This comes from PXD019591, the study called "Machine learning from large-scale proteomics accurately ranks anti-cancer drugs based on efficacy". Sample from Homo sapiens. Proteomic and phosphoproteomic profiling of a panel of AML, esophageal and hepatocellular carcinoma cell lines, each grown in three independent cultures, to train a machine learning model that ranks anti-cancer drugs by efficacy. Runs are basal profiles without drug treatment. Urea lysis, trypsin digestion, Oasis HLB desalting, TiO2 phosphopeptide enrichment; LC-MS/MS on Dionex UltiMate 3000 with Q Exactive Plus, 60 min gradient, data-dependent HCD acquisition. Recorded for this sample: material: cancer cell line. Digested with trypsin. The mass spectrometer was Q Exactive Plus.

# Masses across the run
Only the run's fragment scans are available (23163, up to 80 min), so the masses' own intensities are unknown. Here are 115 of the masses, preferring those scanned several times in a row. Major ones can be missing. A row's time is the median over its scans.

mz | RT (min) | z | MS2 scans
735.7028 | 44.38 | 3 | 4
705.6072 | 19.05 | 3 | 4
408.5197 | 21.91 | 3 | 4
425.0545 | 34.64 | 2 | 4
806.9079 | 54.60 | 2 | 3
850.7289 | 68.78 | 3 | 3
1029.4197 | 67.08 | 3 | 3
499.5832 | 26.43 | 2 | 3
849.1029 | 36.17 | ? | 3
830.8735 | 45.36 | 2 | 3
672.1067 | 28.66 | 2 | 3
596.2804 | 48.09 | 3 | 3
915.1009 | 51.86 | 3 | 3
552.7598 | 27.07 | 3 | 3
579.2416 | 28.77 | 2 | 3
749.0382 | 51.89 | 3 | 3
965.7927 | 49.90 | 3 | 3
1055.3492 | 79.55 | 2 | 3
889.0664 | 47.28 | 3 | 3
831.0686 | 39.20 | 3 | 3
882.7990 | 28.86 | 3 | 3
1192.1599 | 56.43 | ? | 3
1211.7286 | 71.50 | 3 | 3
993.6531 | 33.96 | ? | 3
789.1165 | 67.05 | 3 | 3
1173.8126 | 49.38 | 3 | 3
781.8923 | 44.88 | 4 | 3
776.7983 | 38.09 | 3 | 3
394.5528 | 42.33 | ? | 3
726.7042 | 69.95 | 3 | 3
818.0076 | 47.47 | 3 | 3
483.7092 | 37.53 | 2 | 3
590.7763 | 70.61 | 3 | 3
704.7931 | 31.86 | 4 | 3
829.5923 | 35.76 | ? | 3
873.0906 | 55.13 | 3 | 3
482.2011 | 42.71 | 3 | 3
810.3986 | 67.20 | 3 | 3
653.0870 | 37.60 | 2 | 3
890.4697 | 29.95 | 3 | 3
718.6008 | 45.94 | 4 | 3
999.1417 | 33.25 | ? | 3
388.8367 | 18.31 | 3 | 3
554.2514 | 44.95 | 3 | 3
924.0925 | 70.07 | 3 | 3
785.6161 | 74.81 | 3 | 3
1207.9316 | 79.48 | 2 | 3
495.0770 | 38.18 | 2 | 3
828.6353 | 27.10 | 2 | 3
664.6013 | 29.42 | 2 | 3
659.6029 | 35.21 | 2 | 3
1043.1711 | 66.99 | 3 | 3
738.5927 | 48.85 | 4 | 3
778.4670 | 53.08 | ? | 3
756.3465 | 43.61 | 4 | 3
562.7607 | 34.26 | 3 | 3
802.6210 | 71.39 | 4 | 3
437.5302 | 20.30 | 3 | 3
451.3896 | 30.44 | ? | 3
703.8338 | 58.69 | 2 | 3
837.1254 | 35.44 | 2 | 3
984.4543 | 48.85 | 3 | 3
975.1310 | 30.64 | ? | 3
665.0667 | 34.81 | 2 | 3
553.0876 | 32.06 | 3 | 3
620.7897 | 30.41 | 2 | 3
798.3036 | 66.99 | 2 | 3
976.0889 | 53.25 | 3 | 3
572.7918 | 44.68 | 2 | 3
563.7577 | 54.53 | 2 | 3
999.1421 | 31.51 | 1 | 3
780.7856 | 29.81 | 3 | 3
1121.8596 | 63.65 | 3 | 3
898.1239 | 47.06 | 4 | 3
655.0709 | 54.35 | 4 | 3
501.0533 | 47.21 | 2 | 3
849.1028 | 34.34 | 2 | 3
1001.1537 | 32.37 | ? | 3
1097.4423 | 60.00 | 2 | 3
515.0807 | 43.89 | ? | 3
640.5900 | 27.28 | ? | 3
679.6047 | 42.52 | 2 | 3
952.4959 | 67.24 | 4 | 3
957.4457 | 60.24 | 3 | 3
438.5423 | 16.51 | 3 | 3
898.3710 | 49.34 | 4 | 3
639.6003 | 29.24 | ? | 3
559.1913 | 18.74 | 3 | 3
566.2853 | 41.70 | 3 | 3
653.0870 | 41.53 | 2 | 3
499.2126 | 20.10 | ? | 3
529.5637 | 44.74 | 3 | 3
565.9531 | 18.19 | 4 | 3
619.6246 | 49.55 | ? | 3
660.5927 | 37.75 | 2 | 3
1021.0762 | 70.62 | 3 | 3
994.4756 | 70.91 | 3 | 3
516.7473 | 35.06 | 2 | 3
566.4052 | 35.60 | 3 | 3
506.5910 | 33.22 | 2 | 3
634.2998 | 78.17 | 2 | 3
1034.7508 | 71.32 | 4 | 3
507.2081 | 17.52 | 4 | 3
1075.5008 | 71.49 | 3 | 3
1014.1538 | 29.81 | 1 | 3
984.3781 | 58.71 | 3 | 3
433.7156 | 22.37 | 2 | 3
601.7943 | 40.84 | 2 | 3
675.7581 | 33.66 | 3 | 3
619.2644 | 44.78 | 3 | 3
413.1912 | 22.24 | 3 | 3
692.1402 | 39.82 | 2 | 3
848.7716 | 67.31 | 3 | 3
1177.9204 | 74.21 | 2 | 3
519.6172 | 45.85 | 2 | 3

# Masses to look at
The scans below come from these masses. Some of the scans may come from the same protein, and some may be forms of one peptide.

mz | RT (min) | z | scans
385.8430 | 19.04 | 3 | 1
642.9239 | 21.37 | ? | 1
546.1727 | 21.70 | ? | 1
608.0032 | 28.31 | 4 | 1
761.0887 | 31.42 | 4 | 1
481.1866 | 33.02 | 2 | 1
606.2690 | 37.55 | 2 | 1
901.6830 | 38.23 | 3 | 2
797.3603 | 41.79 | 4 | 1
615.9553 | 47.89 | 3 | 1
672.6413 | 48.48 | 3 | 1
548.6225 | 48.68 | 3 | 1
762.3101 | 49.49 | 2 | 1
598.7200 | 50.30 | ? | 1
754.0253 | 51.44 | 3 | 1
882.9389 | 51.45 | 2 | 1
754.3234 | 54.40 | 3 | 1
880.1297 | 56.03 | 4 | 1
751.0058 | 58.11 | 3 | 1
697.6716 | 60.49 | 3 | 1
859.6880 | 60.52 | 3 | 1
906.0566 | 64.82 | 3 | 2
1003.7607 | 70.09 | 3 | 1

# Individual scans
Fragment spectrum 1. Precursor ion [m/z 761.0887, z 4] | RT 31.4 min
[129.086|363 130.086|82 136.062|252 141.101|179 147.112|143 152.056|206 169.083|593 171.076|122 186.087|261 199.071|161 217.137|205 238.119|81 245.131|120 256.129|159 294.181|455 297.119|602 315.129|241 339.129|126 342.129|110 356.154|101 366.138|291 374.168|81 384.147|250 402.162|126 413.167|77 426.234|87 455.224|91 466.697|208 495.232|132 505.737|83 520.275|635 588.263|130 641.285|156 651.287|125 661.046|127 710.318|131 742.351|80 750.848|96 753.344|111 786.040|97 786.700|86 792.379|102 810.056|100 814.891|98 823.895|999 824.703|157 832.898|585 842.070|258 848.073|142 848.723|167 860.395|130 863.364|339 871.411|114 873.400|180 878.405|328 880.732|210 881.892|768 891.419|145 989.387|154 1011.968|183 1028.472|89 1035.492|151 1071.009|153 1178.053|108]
Putative peptide: EGQSPASQAGTQHPPAQATAHSQSS[Phospho]PEFK, 60%; or EGQSPASQAGTQHPPAQATAHSQS[Phospho]SPEFK, 20%; or EGQSPASQAGTQHPPAQATAHS[Phospho]QSSPEFK, 10%
Positional isomers that this scan does not fully resolve.
Fragment annotation for the first candidate:
130.09 y1-NH3
147.11 y1
238.12 int. SPA-H2O
256.13 int. SPA
294.18 y2
297.12 b3-H2O
315.13 b3
374.17 a4
384.15 b4-H2O
402.16 b4
455.22 int. PASQA
520.28 y4
588.26 y16³⁺
710.32 y19³⁺
824.70 y23³⁺
832.90 y16-H3PO4²⁺
880.73 y25³⁺
881.89 y16²⁺
891.42 y8-H3PO4
989.39 y8
1028.47 y9-H3PO4

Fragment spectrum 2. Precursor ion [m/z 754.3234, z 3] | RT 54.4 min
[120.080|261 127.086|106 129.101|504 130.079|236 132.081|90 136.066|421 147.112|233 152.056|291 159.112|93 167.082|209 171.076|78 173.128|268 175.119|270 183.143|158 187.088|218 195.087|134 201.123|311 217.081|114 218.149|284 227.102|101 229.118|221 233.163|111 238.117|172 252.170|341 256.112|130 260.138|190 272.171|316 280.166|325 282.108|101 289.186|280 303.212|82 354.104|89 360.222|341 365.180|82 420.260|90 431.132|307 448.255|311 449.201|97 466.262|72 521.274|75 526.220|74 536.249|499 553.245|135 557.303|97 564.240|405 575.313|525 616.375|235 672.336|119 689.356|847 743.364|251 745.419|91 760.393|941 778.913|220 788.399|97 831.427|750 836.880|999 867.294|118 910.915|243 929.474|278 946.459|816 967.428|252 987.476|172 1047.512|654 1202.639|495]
Putative peptide: VSS[Phospho]PLPS[Phospho]PSAMTDAANSQAAAK, 50%; or VSS[Phospho]PLPSPS[Phospho]AMTDAANSQAAAK, 25%; or VS[Phospho]SPLPS[Phospho]PSAMTDAANSQAAAK, 15%; or VS[Phospho]SPLPSPS[Phospho]AMTDAANSQAAAK, 5%
Positional isomers that this scan does not fully resolve.
Fragment annotation for the first candidate:
129.10 y1-H2O
147.11 y1
159.11 a2
201.12 y2-NH3
217.08 int. TD
218.15 y2
289.19 y3
354.10 b3
360.22 y4
466.26 b5-H3PO4
536.25 a5
557.30 y6-H2O
564.24 b5
575.31 y6
689.36 y7
743.36 y8-NH3
760.39 y8
831.43 y9
946.46 y10
1047.51 y11

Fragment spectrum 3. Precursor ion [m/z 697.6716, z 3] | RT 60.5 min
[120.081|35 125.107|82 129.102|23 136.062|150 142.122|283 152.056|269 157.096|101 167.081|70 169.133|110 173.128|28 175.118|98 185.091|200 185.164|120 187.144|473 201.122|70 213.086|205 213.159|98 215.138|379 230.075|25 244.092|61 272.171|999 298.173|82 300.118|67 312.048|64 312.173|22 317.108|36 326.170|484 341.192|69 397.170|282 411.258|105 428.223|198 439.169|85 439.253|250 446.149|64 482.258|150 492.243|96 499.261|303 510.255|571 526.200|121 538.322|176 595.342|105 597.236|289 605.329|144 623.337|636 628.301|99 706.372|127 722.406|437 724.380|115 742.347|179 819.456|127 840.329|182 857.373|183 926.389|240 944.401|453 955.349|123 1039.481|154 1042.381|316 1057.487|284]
Putative peptide: LTPSPDIIVLSDNEASS[Phospho]PR, 99%
Fragment annotation:
157.10 int. PS-CO
167.08 int. PS-H2O
173.13 int. LS-CO
175.12 y1
185.09 int. PS
185.16 int. IV-CO
187.14 a2
201.12 int. LS
213.09 int. PD
213.16 int. IV
215.14 b2
230.08 int. DN
244.09 int. NE
272.17 y2
300.12 int. SPD
317.11 int. SDN
326.17 int. PDI
341.19 y3-H3PO4
397.17 int. PSPD
428.22 y4-H3PO4
439.17 y3
439.25 int. PDII
446.15 int. SDNE
499.26 y5-H3PO4
510.26 int. PSPDI
526.20 y4
538.32 int. PDIIV
597.24 y5
623.34 int. PSPDII
628.30 y6-H3PO4
706.37 b7-H2O
724.38 b7
742.35 y7-H3PO4
819.46 b8-H2O
840.33 y7
857.37 y8-H3PO4
944.40 y9-H3PO4
955.35 y8
1042.38 y9
1057.49 y10-H3PO4

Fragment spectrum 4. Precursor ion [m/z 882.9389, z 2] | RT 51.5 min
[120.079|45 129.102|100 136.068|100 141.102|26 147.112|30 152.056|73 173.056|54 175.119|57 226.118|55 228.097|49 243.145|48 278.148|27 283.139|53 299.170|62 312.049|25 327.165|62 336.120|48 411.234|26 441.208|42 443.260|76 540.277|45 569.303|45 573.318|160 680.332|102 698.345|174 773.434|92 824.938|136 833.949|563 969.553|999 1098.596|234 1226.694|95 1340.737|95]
Putative peptide: S[Phospho]ASVNKEPVSLPGIMR, 80%; or SAS[Phospho]VNKEPVSLPGIMR, 20%
Positional isomers that this scan does not fully resolve.
Fragment annotation for the first candidate:
175.12 y1
228.10 b3-H3PO4
243.15 int. NK
327.17 b4-H3PO4
441.21 b5-H3PO4
569.30 b6-H3PO4
573.32 y5
698.35 b7-H3PO4
773.43 y7
833.95 parent-H3PO4²⁺
969.55 y9
1098.60 y10
1226.69 y11
1340.74 y12

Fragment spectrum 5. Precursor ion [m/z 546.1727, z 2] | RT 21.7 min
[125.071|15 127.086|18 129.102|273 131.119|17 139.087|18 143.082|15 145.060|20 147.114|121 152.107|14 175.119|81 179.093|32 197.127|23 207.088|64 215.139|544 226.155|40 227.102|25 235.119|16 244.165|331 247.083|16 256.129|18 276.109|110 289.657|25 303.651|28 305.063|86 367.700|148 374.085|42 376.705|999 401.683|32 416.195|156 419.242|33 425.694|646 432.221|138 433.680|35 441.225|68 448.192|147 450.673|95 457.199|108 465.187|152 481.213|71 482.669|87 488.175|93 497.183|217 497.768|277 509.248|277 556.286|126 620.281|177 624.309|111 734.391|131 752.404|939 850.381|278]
Putative peptide: S[Phospho]HS[Phospho]PM[Oxidation]SNR, 90%
Fragment annotation:
175.12 y1
207.09 b2-H3PO4
305.06 b2
374.09 b3-H3PO4
497.18 parent-H3PO4²⁺
556.29 y5-CH4SO
620.28 y5

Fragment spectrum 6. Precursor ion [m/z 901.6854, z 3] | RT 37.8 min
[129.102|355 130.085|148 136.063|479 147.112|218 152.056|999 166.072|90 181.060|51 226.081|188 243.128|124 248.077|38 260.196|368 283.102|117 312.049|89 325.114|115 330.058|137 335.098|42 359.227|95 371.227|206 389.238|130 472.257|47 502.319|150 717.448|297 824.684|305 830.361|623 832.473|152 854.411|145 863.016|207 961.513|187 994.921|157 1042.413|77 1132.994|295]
Putative peptide: QNGS[Phospho]NDSDRYS[Phospho]DNEEDSKIELK, 45%; or QNGSNDS[Phospho]DRYS[Phospho]DNEEDSKIELK, 25%; or QNGS[Phospho]NDS[Phospho]DRYSDNEEDSKIELK, 10%; or anything else, 20%
Positional isomers that this scan does not fully resolve.
Fragment annotation for the first candidate:
129.10 y1-H2O
130.09 y1-NH3
147.11 y1
226.08 b2-NH3
260.20 y2
283.10 b3-NH3
359.23 y6²⁺
371.23 y3-H2O
389.24 y3
472.26 y8-H2O²⁺
502.32 y4
717.45 y6
832.47 y7
854.41 y14-H3PO4²⁺
961.51 y8

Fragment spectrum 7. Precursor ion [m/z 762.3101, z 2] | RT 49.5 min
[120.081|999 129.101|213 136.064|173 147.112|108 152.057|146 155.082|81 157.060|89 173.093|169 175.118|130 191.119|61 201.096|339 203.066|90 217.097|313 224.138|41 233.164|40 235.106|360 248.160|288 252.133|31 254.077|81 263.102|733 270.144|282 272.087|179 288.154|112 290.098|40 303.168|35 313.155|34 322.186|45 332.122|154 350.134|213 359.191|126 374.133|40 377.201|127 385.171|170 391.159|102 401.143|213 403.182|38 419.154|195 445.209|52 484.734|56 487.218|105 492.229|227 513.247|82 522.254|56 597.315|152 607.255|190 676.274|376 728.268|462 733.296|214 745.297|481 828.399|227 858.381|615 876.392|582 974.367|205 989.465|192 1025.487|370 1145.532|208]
Putative peptide: FDSSLLSS[Phospho]DDETK, 75%; or FDSSLLS[Phospho]SDDETK, 20%
Positional isomers that this scan does not fully resolve.
Fragment annotation for the first candidate:
120.08 imm(F)
129.10 y1-H2O
147.11 y1
203.07 int. DS
235.11 a2
248.16 y2
263.10 b2
270.14 int. SSL-H2O
272.09 int. DSS-H2O
288.15 int. SSL
290.10 int. DSS
332.12 b3-H2O
350.13 b3
359.19 y3-H2O
377.20 y3
403.18 int. DSSL
419.15 b4-H2O
492.23 y4
607.26 y5
676.27 y6-H3PO4
876.39 y8-H3PO4
974.37 y8

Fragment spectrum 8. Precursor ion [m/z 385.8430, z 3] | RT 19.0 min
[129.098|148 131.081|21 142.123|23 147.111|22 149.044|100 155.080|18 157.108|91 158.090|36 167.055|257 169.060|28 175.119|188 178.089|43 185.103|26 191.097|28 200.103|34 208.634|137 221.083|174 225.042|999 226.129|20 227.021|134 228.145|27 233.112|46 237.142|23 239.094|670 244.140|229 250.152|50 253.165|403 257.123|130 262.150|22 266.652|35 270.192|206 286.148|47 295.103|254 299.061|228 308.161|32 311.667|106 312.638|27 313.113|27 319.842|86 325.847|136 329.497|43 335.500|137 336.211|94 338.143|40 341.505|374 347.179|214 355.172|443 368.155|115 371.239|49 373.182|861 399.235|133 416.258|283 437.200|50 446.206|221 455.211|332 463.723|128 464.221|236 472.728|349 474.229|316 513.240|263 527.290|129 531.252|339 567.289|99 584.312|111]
Putative peptide: LREQGTES[Phospho]R, 85%; or LREQGT[Phospho]ESR, 10%
Positional isomers that this scan does not fully resolve.
Fragment annotation for the first candidate:
157.11 y1-H2O
158.09 y1-NH3
175.12 y1
244.14 y2-H3PO4
253.17 b2-NH3
270.19 b2
371.24 a3
373.18 y3-H3PO4
399.24 b3
472.73 y8-H3PO4²⁺
474.23 y4-H3PO4
527.29 b4
531.25 y5-H3PO4
567.29 b5-NH3
584.31 b5

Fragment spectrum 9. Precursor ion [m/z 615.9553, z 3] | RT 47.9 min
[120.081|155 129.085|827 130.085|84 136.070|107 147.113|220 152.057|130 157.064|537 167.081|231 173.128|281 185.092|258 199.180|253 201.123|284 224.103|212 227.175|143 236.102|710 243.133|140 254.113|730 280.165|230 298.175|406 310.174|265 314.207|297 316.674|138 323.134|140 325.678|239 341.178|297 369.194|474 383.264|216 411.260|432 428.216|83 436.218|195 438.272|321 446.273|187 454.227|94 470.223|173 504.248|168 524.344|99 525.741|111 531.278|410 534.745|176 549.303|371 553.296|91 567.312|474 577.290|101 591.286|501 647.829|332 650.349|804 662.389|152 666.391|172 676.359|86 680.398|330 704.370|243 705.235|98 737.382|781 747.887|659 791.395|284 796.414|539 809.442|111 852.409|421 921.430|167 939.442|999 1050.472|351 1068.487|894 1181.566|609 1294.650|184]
Putative peptide: SS[Phospho]PSLLIESDSPDKYK, 70%; or S[Phospho]SPSLLIESDSPDKYK, 25%
Positional isomers that this scan does not fully resolve.
Fragment annotation for the first candidate:
130.09 y1-NH3
147.11 y1
167.08 int. PS-H2O
173.13 int. SL-CO
185.09 int. PS
199.18 int. LL-CO
201.12 int. SL
227.18 int. LL
243.13 int. IE
254.11 b3-H3PO4
280.17 int. PSL-H2O
298.18 int. PSL
310.17 y2
314.21 int. SLL
316.67 y5-H2O²⁺
325.68 y5²⁺
369.19 y6²⁺
411.26 int. PSLL
428.22 int. SPDK
438.27 y3
454.23 b5-H3PO4
470.22 y8²⁺
504.25 int. PDKY
524.34 int. PSLLI
525.74 y9-H2O²⁺
531.28 y14³⁺
534.75 y9²⁺
553.30 y4
567.31 b6-H3PO4
591.29 y10²⁺
647.83 y11²⁺
650.35 y5
680.40 b7-H3PO4
704.37 y12²⁺
737.38 y6
747.89 y13²⁺
796.41 y14²⁺
809.44 b8-H3PO4
852.41 y7
921.43 y8-H2O
939.44 y8
1050.47 y9-H2O
1068.49 y9
1181.57 y10
1294.65 y11

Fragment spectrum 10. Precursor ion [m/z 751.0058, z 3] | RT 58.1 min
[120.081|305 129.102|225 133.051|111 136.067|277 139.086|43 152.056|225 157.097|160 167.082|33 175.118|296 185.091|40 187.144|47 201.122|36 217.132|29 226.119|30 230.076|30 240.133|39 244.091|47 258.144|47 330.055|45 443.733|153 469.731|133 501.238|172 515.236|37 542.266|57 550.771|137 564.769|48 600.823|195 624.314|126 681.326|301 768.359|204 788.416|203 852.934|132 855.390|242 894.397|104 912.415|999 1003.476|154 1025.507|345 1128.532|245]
Putative peptide: KEDNLS[Phospho]LSC[Carbamidomethyl]VIGSSGSFSQR, 45%; or KEDNLSLS[Phospho]C[Carbamidomethyl]VIGSSGSFSQR, 45%
Positional isomers that this scan does not fully resolve.
Fragment annotation for the first candidate:
120.08 imm(F)
175.12 y1
201.12 int. LS
230.08 int. DN
240.13 b2-H2O
258.14 b2
515.24 b9-H3PO4²⁺
564.77 b10-H3PO4²⁺
624.31 y5
681.33 y6
768.36 y7
855.39 y8
894.40 y9-H2O
912.42 y9
1025.51 y10
1128.53 b10-H3PO4

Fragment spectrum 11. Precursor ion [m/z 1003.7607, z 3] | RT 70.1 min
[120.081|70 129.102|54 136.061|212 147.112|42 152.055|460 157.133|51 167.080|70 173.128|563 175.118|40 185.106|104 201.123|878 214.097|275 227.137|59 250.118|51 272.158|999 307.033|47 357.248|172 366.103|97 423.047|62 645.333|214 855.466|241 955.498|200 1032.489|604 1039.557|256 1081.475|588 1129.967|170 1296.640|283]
Putative peptide: SLAIPST[Phospho]PPNS[Phospho]PSHS[Phospho]PC[Carbamidomethyl]PSPLPFEPR, 35%; or SLAIPS[Phospho]TPPNS[Phospho]PSHS[Phospho]PC[Carbamidomethyl]PSPLPFEPR, 25%; or SLAIPST[Phospho]PPNSPS[Phospho]HS[Phospho]PC[Carbamidomethyl]PSPLPFEPR, 10%; or SLAIPST[Phospho]PPNS[Phospho]PS[Phospho]HSPC[Carbamidomethyl]PSPLPFEPR, 5%; or anything else, 25%
Positional isomers that this scan does not fully resolve.
Fragment annotation for the first candidate:
120.08 imm(F)
173.13 a2
175.12 y1
201.12 b2
272.16 b3
366.10 int. PST[Phospho]
645.33 y5
855.47 y7
1039.56 y9
1081.48 y19-H3PO4²⁺
1296.64 y11

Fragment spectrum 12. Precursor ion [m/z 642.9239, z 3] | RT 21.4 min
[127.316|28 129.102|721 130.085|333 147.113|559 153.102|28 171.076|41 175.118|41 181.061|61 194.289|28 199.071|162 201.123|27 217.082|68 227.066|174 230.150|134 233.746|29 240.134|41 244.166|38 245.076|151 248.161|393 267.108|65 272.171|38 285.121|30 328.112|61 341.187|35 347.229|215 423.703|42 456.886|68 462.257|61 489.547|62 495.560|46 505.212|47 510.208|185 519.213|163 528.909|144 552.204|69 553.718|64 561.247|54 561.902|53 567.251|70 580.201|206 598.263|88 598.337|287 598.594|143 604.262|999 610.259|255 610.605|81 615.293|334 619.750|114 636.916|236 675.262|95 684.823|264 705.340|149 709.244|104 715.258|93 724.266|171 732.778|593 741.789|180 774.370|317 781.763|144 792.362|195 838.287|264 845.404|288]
Putative peptide: EDTDHEEKAS[Phospho]NEDVTK, 95%
Fragment annotation:
129.10 y1-H2O
130.09 y1-NH3
147.11 y1
201.12 int. VT
217.08 a2
227.07 b2-H2O
230.15 y2-H2O
245.08 b2
248.16 y2
267.11 int. HE
328.11 b3-H2O
347.23 y3
462.26 y4
519.21 b9-H2O²⁺
580.20 b5-H2O
619.75 b11-H3PO4²⁺
636.92 parent-H2O³⁺
684.82 y12-H3PO4²⁺
705.34 y6
709.24 b6-H2O
741.79 b13-H3PO4²⁺
774.37 y7-H3PO4
781.76 b13-H2O²⁺
838.29 b7-H2O
845.40 y8-H3PO4

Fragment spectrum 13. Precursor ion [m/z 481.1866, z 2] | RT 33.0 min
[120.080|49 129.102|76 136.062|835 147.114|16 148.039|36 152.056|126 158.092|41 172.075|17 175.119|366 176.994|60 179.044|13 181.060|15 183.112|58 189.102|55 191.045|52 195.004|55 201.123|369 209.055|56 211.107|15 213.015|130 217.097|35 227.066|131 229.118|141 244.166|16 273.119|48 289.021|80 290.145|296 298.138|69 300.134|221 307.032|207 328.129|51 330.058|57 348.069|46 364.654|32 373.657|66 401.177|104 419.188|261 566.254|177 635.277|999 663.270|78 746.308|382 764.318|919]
Putative peptide: VES[Phospho]FEDR, 99%
Fragment annotation:
120.08 imm(F)
158.09 y1-NH3
175.12 y1
201.12 a2
211.11 b2-H2O
229.12 b2
273.12 y2-NH3
290.15 y2
298.14 b3-H3PO4
401.18 y3-H2O
419.19 y3
566.25 y4
635.28 y5-H3PO4
764.32 y6-H3PO4

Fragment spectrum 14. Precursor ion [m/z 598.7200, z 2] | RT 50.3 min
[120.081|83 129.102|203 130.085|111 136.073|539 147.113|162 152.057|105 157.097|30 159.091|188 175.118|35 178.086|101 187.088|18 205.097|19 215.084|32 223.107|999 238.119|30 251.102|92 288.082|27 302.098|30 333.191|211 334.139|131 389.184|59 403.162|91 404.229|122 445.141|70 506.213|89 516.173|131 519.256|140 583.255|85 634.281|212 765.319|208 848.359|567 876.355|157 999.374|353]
Putative peptide: SYT[Phospho]MDDAWK, 99%
Fragment annotation:
129.10 y1-H2O
130.09 y1-NH3
136.07 imm(Y)
147.11 y1
159.09 imm(W)
223.11 a2
251.10 b2
302.10 int. DDA
333.19 y2
334.14 b3-H3PO4
404.23 y3
506.21 y8-H3PO4²⁺
519.26 y4
634.28 y5
765.32 y6
848.36 y7-H3PO4

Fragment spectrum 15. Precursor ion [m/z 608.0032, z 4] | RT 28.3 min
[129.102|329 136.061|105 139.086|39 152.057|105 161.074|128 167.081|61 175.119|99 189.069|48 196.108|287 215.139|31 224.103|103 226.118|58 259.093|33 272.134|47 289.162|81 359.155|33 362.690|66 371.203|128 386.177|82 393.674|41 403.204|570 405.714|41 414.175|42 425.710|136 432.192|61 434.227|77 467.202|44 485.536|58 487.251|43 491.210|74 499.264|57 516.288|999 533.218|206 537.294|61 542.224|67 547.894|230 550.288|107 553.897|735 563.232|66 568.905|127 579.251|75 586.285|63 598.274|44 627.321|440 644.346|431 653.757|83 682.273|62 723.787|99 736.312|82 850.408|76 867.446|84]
Putative peptide: GMKDDKEEEEDGTGS[Phospho]PQLNNR, 98%
Fragment annotation:
161.07 a2
175.12 y1
189.07 b2
226.12 int. PQ
259.09 int. EE
272.13 y2-NH3
289.16 y2
359.16 int. KDD
362.69 y6-NH3²⁺
371.20 y6²⁺
386.18 y3-NH3
393.67 b7-H2O²⁺
403.20 y3
405.71 y7-H3PO4²⁺
432.19 b4
434.23 y8-H3PO4²⁺
467.20 b8²⁺
487.25 int. KDDK
499.26 y4-NH3
516.29 y4
627.32 y5-NH3
644.35 y5
653.76 b11²⁺
682.27 b12²⁺
723.79 b13-H2O²⁺
867.45 y8-H3PO4

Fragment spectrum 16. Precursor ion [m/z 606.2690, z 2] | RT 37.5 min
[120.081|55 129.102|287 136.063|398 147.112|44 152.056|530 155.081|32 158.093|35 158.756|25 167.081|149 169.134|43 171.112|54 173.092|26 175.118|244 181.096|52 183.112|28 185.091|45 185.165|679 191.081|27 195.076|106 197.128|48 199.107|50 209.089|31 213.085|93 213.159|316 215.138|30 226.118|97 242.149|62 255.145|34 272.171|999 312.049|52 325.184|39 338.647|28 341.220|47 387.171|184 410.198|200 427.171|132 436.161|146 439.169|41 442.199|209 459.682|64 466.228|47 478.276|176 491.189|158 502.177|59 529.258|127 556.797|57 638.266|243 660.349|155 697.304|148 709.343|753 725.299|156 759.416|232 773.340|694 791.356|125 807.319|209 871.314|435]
Putative peptide: VIQPM[Oxidation]GMS[Phospho]PR, 95%
Fragment annotation:
158.09 y1-NH3
175.12 y1
185.17 a2
213.16 b2
226.12 int. QP
242.15 int. IQ
255.15 y2-NH3
272.17 y2
338.65 y6-H3PO4²⁺
341.22 b3
387.17 y7-H3PO4²⁺
436.16 y7²⁺
439.17 y3
491.19 y8-H2O²⁺
529.26 y5-H3PO4
773.34 y7-H3PO4
807.32 y7-CH4SO
871.31 y7

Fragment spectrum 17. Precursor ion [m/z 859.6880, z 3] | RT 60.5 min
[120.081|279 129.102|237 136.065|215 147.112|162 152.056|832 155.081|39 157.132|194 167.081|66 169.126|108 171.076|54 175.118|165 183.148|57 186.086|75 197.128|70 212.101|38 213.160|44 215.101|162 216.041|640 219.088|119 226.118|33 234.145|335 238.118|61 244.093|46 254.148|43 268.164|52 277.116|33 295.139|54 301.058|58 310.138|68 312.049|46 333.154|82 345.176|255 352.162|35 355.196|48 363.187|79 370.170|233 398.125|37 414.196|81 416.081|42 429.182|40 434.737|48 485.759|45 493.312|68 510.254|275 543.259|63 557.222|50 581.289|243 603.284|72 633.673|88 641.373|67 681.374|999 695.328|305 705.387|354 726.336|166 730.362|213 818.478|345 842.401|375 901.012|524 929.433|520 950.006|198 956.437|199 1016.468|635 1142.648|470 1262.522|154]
Putative peptide: ALSTANENDGY[Phospho]VDMSSFNAFESK, 40%; or ALS[Phospho]TANENDGYVDMSSFNAFESK, 35%; or ALST[Phospho]ANENDGYVDMSSFNAFESK, 15%
Positional isomers that this scan does not fully resolve.
Fragment annotation for the first candidate:
120.08 imm(F)
129.10 y1-H2O
147.11 y1
157.13 a2
216.04 imm(Y(ph))
234.15 y2
254.15 b3-H2O
333.15 int. FNA
345.18 y3-H2O
355.20 b4-H2O
363.19 y3
416.08 int. DGY[Phospho]
510.25 y4
581.29 y5
695.33 y6
842.40 y7
929.43 y8
1016.47 y9
1262.52 y11

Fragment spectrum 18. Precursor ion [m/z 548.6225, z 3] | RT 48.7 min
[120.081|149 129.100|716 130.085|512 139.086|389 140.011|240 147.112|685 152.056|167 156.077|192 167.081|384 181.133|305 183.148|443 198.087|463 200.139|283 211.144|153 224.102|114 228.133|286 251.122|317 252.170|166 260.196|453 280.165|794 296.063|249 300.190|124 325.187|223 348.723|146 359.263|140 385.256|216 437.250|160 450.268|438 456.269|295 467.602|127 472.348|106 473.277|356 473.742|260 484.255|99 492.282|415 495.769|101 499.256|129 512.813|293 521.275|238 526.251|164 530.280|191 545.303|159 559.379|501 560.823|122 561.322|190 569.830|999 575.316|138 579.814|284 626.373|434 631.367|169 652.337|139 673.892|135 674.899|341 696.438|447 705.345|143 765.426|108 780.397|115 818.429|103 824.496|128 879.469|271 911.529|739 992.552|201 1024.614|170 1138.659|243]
Putative peptide: AGS[Phospho]PINLSQHSLVIK, 99%
Fragment annotation:
129.10 y1-H2O
130.09 y1-NH3
147.11 y1
183.15 int. PI-CO
198.09 b3-H3PO4
200.14 int. IN-CO
211.14 int. PI
228.13 int. IN
260.20 y2
296.06 b3
300.19 int. SLV
325.19 int. PIN
348.72 y6²⁺
359.26 y3
437.25 int. HSLV
450.27 y12³⁺
456.27 y8²⁺
472.35 y4
512.81 y9²⁺
559.38 y5
560.82 y10-H2O²⁺
561.32 y10-NH3²⁺
569.83 y10²⁺
626.37 y11²⁺
674.90 y12²⁺
696.44 y6
824.50 y7
911.53 y8
1024.61 y9
1138.66 y10

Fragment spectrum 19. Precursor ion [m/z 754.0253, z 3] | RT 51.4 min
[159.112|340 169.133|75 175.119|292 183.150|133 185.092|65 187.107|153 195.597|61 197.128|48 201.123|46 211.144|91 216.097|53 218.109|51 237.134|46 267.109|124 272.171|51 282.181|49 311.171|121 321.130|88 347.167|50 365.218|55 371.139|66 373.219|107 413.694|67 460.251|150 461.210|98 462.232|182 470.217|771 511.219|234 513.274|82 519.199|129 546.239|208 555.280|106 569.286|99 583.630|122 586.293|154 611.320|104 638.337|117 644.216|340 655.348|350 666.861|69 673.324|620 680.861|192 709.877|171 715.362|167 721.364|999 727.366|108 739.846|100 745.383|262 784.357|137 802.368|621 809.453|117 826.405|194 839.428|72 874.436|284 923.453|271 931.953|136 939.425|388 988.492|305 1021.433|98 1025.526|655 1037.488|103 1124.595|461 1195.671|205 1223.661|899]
Putative peptide: SVIDLRPEDVVHESGS[Phospho]LGDR, 95%; or SVIDLRPEDVVHES[Phospho]GSLGDR, 5%
Positional isomers that this scan does not fully resolve.
Fragment annotation for the first candidate:
159.11 a2
175.12 y1
187.11 b2
237.13 int. VH
267.11 int. HE
282.18 b3-H2O
347.17 y3
460.25 y4
470.22 y9-H3PO4²⁺
569.29 y11-H3PO4²⁺
586.29 y6-H3PO4
673.32 y7-H3PO4
680.86 b12²⁺
721.36 parent-H3PO4³⁺
739.85 y14-H3PO4²⁺
745.38 b13²⁺
802.37 y8-H3PO4
874.44 y16-H3PO4²⁺
931.95 y17-H3PO4²⁺
939.43 y9-H3PO4
988.49 y18-H3PO4²⁺
1025.53 b9
1037.49 y18²⁺
1124.60 b10
1195.67 a11
1223.66 b11

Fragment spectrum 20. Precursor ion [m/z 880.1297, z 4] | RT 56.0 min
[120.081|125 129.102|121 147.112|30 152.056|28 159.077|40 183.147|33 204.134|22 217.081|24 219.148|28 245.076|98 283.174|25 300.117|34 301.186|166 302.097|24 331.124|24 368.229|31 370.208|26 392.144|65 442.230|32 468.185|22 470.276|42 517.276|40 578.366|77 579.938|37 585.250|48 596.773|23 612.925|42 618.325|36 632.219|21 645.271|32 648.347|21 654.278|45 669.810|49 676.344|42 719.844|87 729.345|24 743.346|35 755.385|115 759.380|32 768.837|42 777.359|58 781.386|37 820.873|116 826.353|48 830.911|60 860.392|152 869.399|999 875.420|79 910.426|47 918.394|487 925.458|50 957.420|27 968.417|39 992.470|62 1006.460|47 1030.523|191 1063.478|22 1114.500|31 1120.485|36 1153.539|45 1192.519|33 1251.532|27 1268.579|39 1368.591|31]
Putative peptide: VKAS[Phospho]PITNDGEDEFVPSDGLDKDEYTFS[Phospho]PGK, 98%
Fragment annotation:
120.08 imm(F)
129.10 y1-H2O
147.11 y1
204.13 y2
217.08 int. ED-CO
245.08 int. ED
283.17 y3-H2O
300.12 int. PSD
301.19 y3
302.10 int. DGE
331.12 int. TND
368.23 b4-H3PO4
370.21 y4-H3PO4
392.14 int. DEF
468.19 y4
517.28 y5-H3PO4
578.37 b6-H3PO4
585.25 int. PSDGLD
596.77 b11²⁺
618.33 y6-H3PO4
645.27 b12-H2O²⁺
648.35 a6
654.28 b12²⁺
669.81 b13-H3PO4²⁺
676.34 b6
719.84 y13-H3PO4²⁺
743.35 b14-H3PO4²⁺
759.38 b7-H2O
768.84 y13²⁺
777.36 y14-H3PO4²⁺
781.39 y7-H3PO4
820.87 y15-H3PO4²⁺
826.35 y14²⁺
869.40 y16-H3PO4²⁺
910.43 y8-H3PO4
918.39 y16²⁺
968.42 b26³⁺
992.47 y18-H3PO4²⁺
1006.46 b9
1063.48 b10
1114.50 y20-H3PO4²⁺
1153.54 y10-H3PO4
1192.52 b11
1251.53 y10
1268.58 y11-H3PO4

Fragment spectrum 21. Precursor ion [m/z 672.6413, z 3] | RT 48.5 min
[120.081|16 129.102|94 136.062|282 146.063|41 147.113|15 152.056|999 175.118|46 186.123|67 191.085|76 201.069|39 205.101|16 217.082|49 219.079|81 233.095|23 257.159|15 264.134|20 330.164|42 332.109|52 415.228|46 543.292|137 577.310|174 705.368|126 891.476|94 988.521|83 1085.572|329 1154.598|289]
Putative peptide: MSMTGAGKS[Phospho]PPSVQSLAMR, 80%; or MSMT[Phospho]GAGKSPPSVQSLAMR, 5%; or anything else, 15%
Positional isomers that this scan does not fully resolve.
Fragment annotation for the first candidate:
175.12 y1
186.12 int. GK
191.09 a2
201.07 b2-H2O
205.10 int. MT-CO
219.08 b2
233.10 int. MT
257.16 int. AGK
332.11 b3-H2O
543.29 y10²⁺
577.31 y5
705.37 y6
891.48 y8
988.52 y9
1085.57 y10
1154.60 y11-H3PO4

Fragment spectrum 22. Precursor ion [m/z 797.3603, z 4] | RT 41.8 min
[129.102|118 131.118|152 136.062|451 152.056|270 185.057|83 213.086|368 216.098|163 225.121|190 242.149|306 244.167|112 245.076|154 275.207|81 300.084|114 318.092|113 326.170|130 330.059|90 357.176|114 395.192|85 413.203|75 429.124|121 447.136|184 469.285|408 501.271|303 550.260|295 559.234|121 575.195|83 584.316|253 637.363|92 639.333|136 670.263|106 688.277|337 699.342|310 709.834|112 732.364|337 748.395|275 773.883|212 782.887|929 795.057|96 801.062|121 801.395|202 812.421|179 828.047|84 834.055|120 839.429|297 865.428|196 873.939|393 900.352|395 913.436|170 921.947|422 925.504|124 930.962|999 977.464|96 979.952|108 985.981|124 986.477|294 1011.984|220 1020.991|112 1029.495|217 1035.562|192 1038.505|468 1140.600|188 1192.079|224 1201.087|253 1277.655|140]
Putative peptide: IQDSDEPDLSQNS[Phospho]ITGEHSQLLDDGHKK, 95%
Fragment annotation:
129.10 y1-H2O
213.09 int. PD
216.10 int. SQ
225.12 b2-NH3
242.15 b2
245.08 int. DE
275.21 y2
300.08 int. DSD-H2O
318.09 int. DSD
326.17 int. PDL
357.18 b3
413.20 int. PDLS
447.14 int. DSDE
469.29 y4
559.23 b5
584.32 y5
639.33 y11²⁺
670.26 b6-H2O
688.28 b6
699.34 y6
732.36 y13²⁺
773.88 y14-H2O²⁺
782.89 y14²⁺
812.42 y7
839.43 y15²⁺
873.94 y16-H3PO4²⁺
900.35 b8
925.50 y8
930.96 y17-H3PO4²⁺
979.95 y17²⁺
1035.56 y9-H2O
1038.51 y19-H3PO4²⁺
1140.60 y10
1201.09 y22-H3PO4²⁺
1277.66 y11

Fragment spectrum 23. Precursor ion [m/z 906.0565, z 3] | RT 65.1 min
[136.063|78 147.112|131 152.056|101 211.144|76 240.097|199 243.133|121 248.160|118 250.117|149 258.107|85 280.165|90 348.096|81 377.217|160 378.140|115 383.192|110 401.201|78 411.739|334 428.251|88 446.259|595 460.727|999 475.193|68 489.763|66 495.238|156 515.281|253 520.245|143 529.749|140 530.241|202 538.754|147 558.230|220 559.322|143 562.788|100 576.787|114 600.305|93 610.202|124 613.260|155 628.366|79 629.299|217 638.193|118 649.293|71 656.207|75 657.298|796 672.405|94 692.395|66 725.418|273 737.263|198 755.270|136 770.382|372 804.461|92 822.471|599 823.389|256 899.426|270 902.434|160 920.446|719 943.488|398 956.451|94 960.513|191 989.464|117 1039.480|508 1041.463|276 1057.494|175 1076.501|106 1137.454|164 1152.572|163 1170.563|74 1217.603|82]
Putative peptide: unidentified

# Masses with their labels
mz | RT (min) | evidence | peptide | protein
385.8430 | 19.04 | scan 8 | LREQGTES[Phospho]R (site uncertain) | TMPO
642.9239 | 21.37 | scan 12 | EDTDHEEKAS[Phospho]NEDVTK | PSIP1
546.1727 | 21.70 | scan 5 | S[Phospho]HS[Phospho]PM[Oxidation]SNR | TRA2A
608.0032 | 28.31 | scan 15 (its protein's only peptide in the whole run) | GMKDDKEEEEDGTGS[Phospho]PQLNNR | ARRB1 (rests on one peptide)
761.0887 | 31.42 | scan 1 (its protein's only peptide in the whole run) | EGQSPASQAGTQHPPAQATAHSQSS[Phospho]PEFK (site uncertain) | RIN3 (rests on one peptide)
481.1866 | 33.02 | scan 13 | VES[Phospho]FEDR | FGD5
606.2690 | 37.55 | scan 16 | VIQPM[Oxidation]GMS[Phospho]PR | RIC8A
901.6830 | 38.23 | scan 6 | QNGS[Phospho]NDSDRYS[Phospho]DNEEDSKIELK (only a guess) | TMPO, if the peptide is right
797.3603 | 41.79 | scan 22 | IQDSDEPDLSQNS[Phospho]ITGEHSQLLDDGHKK | a variant or close relative of SLC12A6
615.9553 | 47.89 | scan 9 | SS[Phospho]PSLLIESDSPDKYK (site uncertain) | FGD5
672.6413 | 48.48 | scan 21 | MSMTGAGKS[Phospho]PPSVQSLAMR (site uncertain) | EHMT2
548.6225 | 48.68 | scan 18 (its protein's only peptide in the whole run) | AGS[Phospho]PINLSQHSLVIK | NRIP1 (rests on one peptide)
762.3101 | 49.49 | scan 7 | FDSSLLSS[Phospho]DDETK (site uncertain) | ERCC5
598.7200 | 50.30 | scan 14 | SYT[Phospho]MDDAWK | LMO7
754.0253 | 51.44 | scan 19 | SVIDLRPEDVVHESGS[Phospho]LGDR (site uncertain) | SYTL4
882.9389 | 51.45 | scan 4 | S[Phospho]ASVNKEPVSLPGIMR (site uncertain) | LMO7
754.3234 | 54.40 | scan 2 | VSS[Phospho]PLPS[Phospho]PSAMTDAANSQAAAK (site uncertain) | GATAD2B
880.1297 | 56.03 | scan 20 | VKAS[Phospho]PITNDGEDEFVPSDGLDKDEYTFS[Phospho]PGK | TOP2B
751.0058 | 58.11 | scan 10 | KEDNLS[Phospho]LSC[Carbamidomethyl]VIGSSGSFSQR (site uncertain) | FGD5
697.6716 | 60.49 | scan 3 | LTPSPDIIVLSDNEASS[Phospho]PR | GATAD2B
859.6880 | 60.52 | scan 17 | ALSTANENDGY[Phospho]VDMSSFNAFESK (site uncertain) | FGD5
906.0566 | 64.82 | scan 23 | no label | -
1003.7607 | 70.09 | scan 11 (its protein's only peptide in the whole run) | SLAIPST[Phospho]PPNS[Phospho]PSHS[Phospho]PC[Carbamidomethyl]PSPLPFEPR (only a guess) | TRAK2, if the peptide is right (rests on one peptide)

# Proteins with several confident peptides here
- Scans 2 and 3: 2 peptides of Transcriptional repressor p66-beta (GATAD2B, Q8WXI9). These scans cover residues 119-137 and 332-353 of its 593 residues.
- Scans 4 and 14: 2 peptides of LIM domain only protein 7 (LMO7, Q8WWI1). These scans cover residues 930-938 and 1491-1506 of its 1683 residues.
- Scans 9, 10, 13 and 17: 4 peptides of FYVE, RhoGEF and PH domain-containing protein 5 (FGD5, Q6ZNL6). These scans cover residues 579-598, 632-647, 742-748 and 810-832 of its 1462 residues.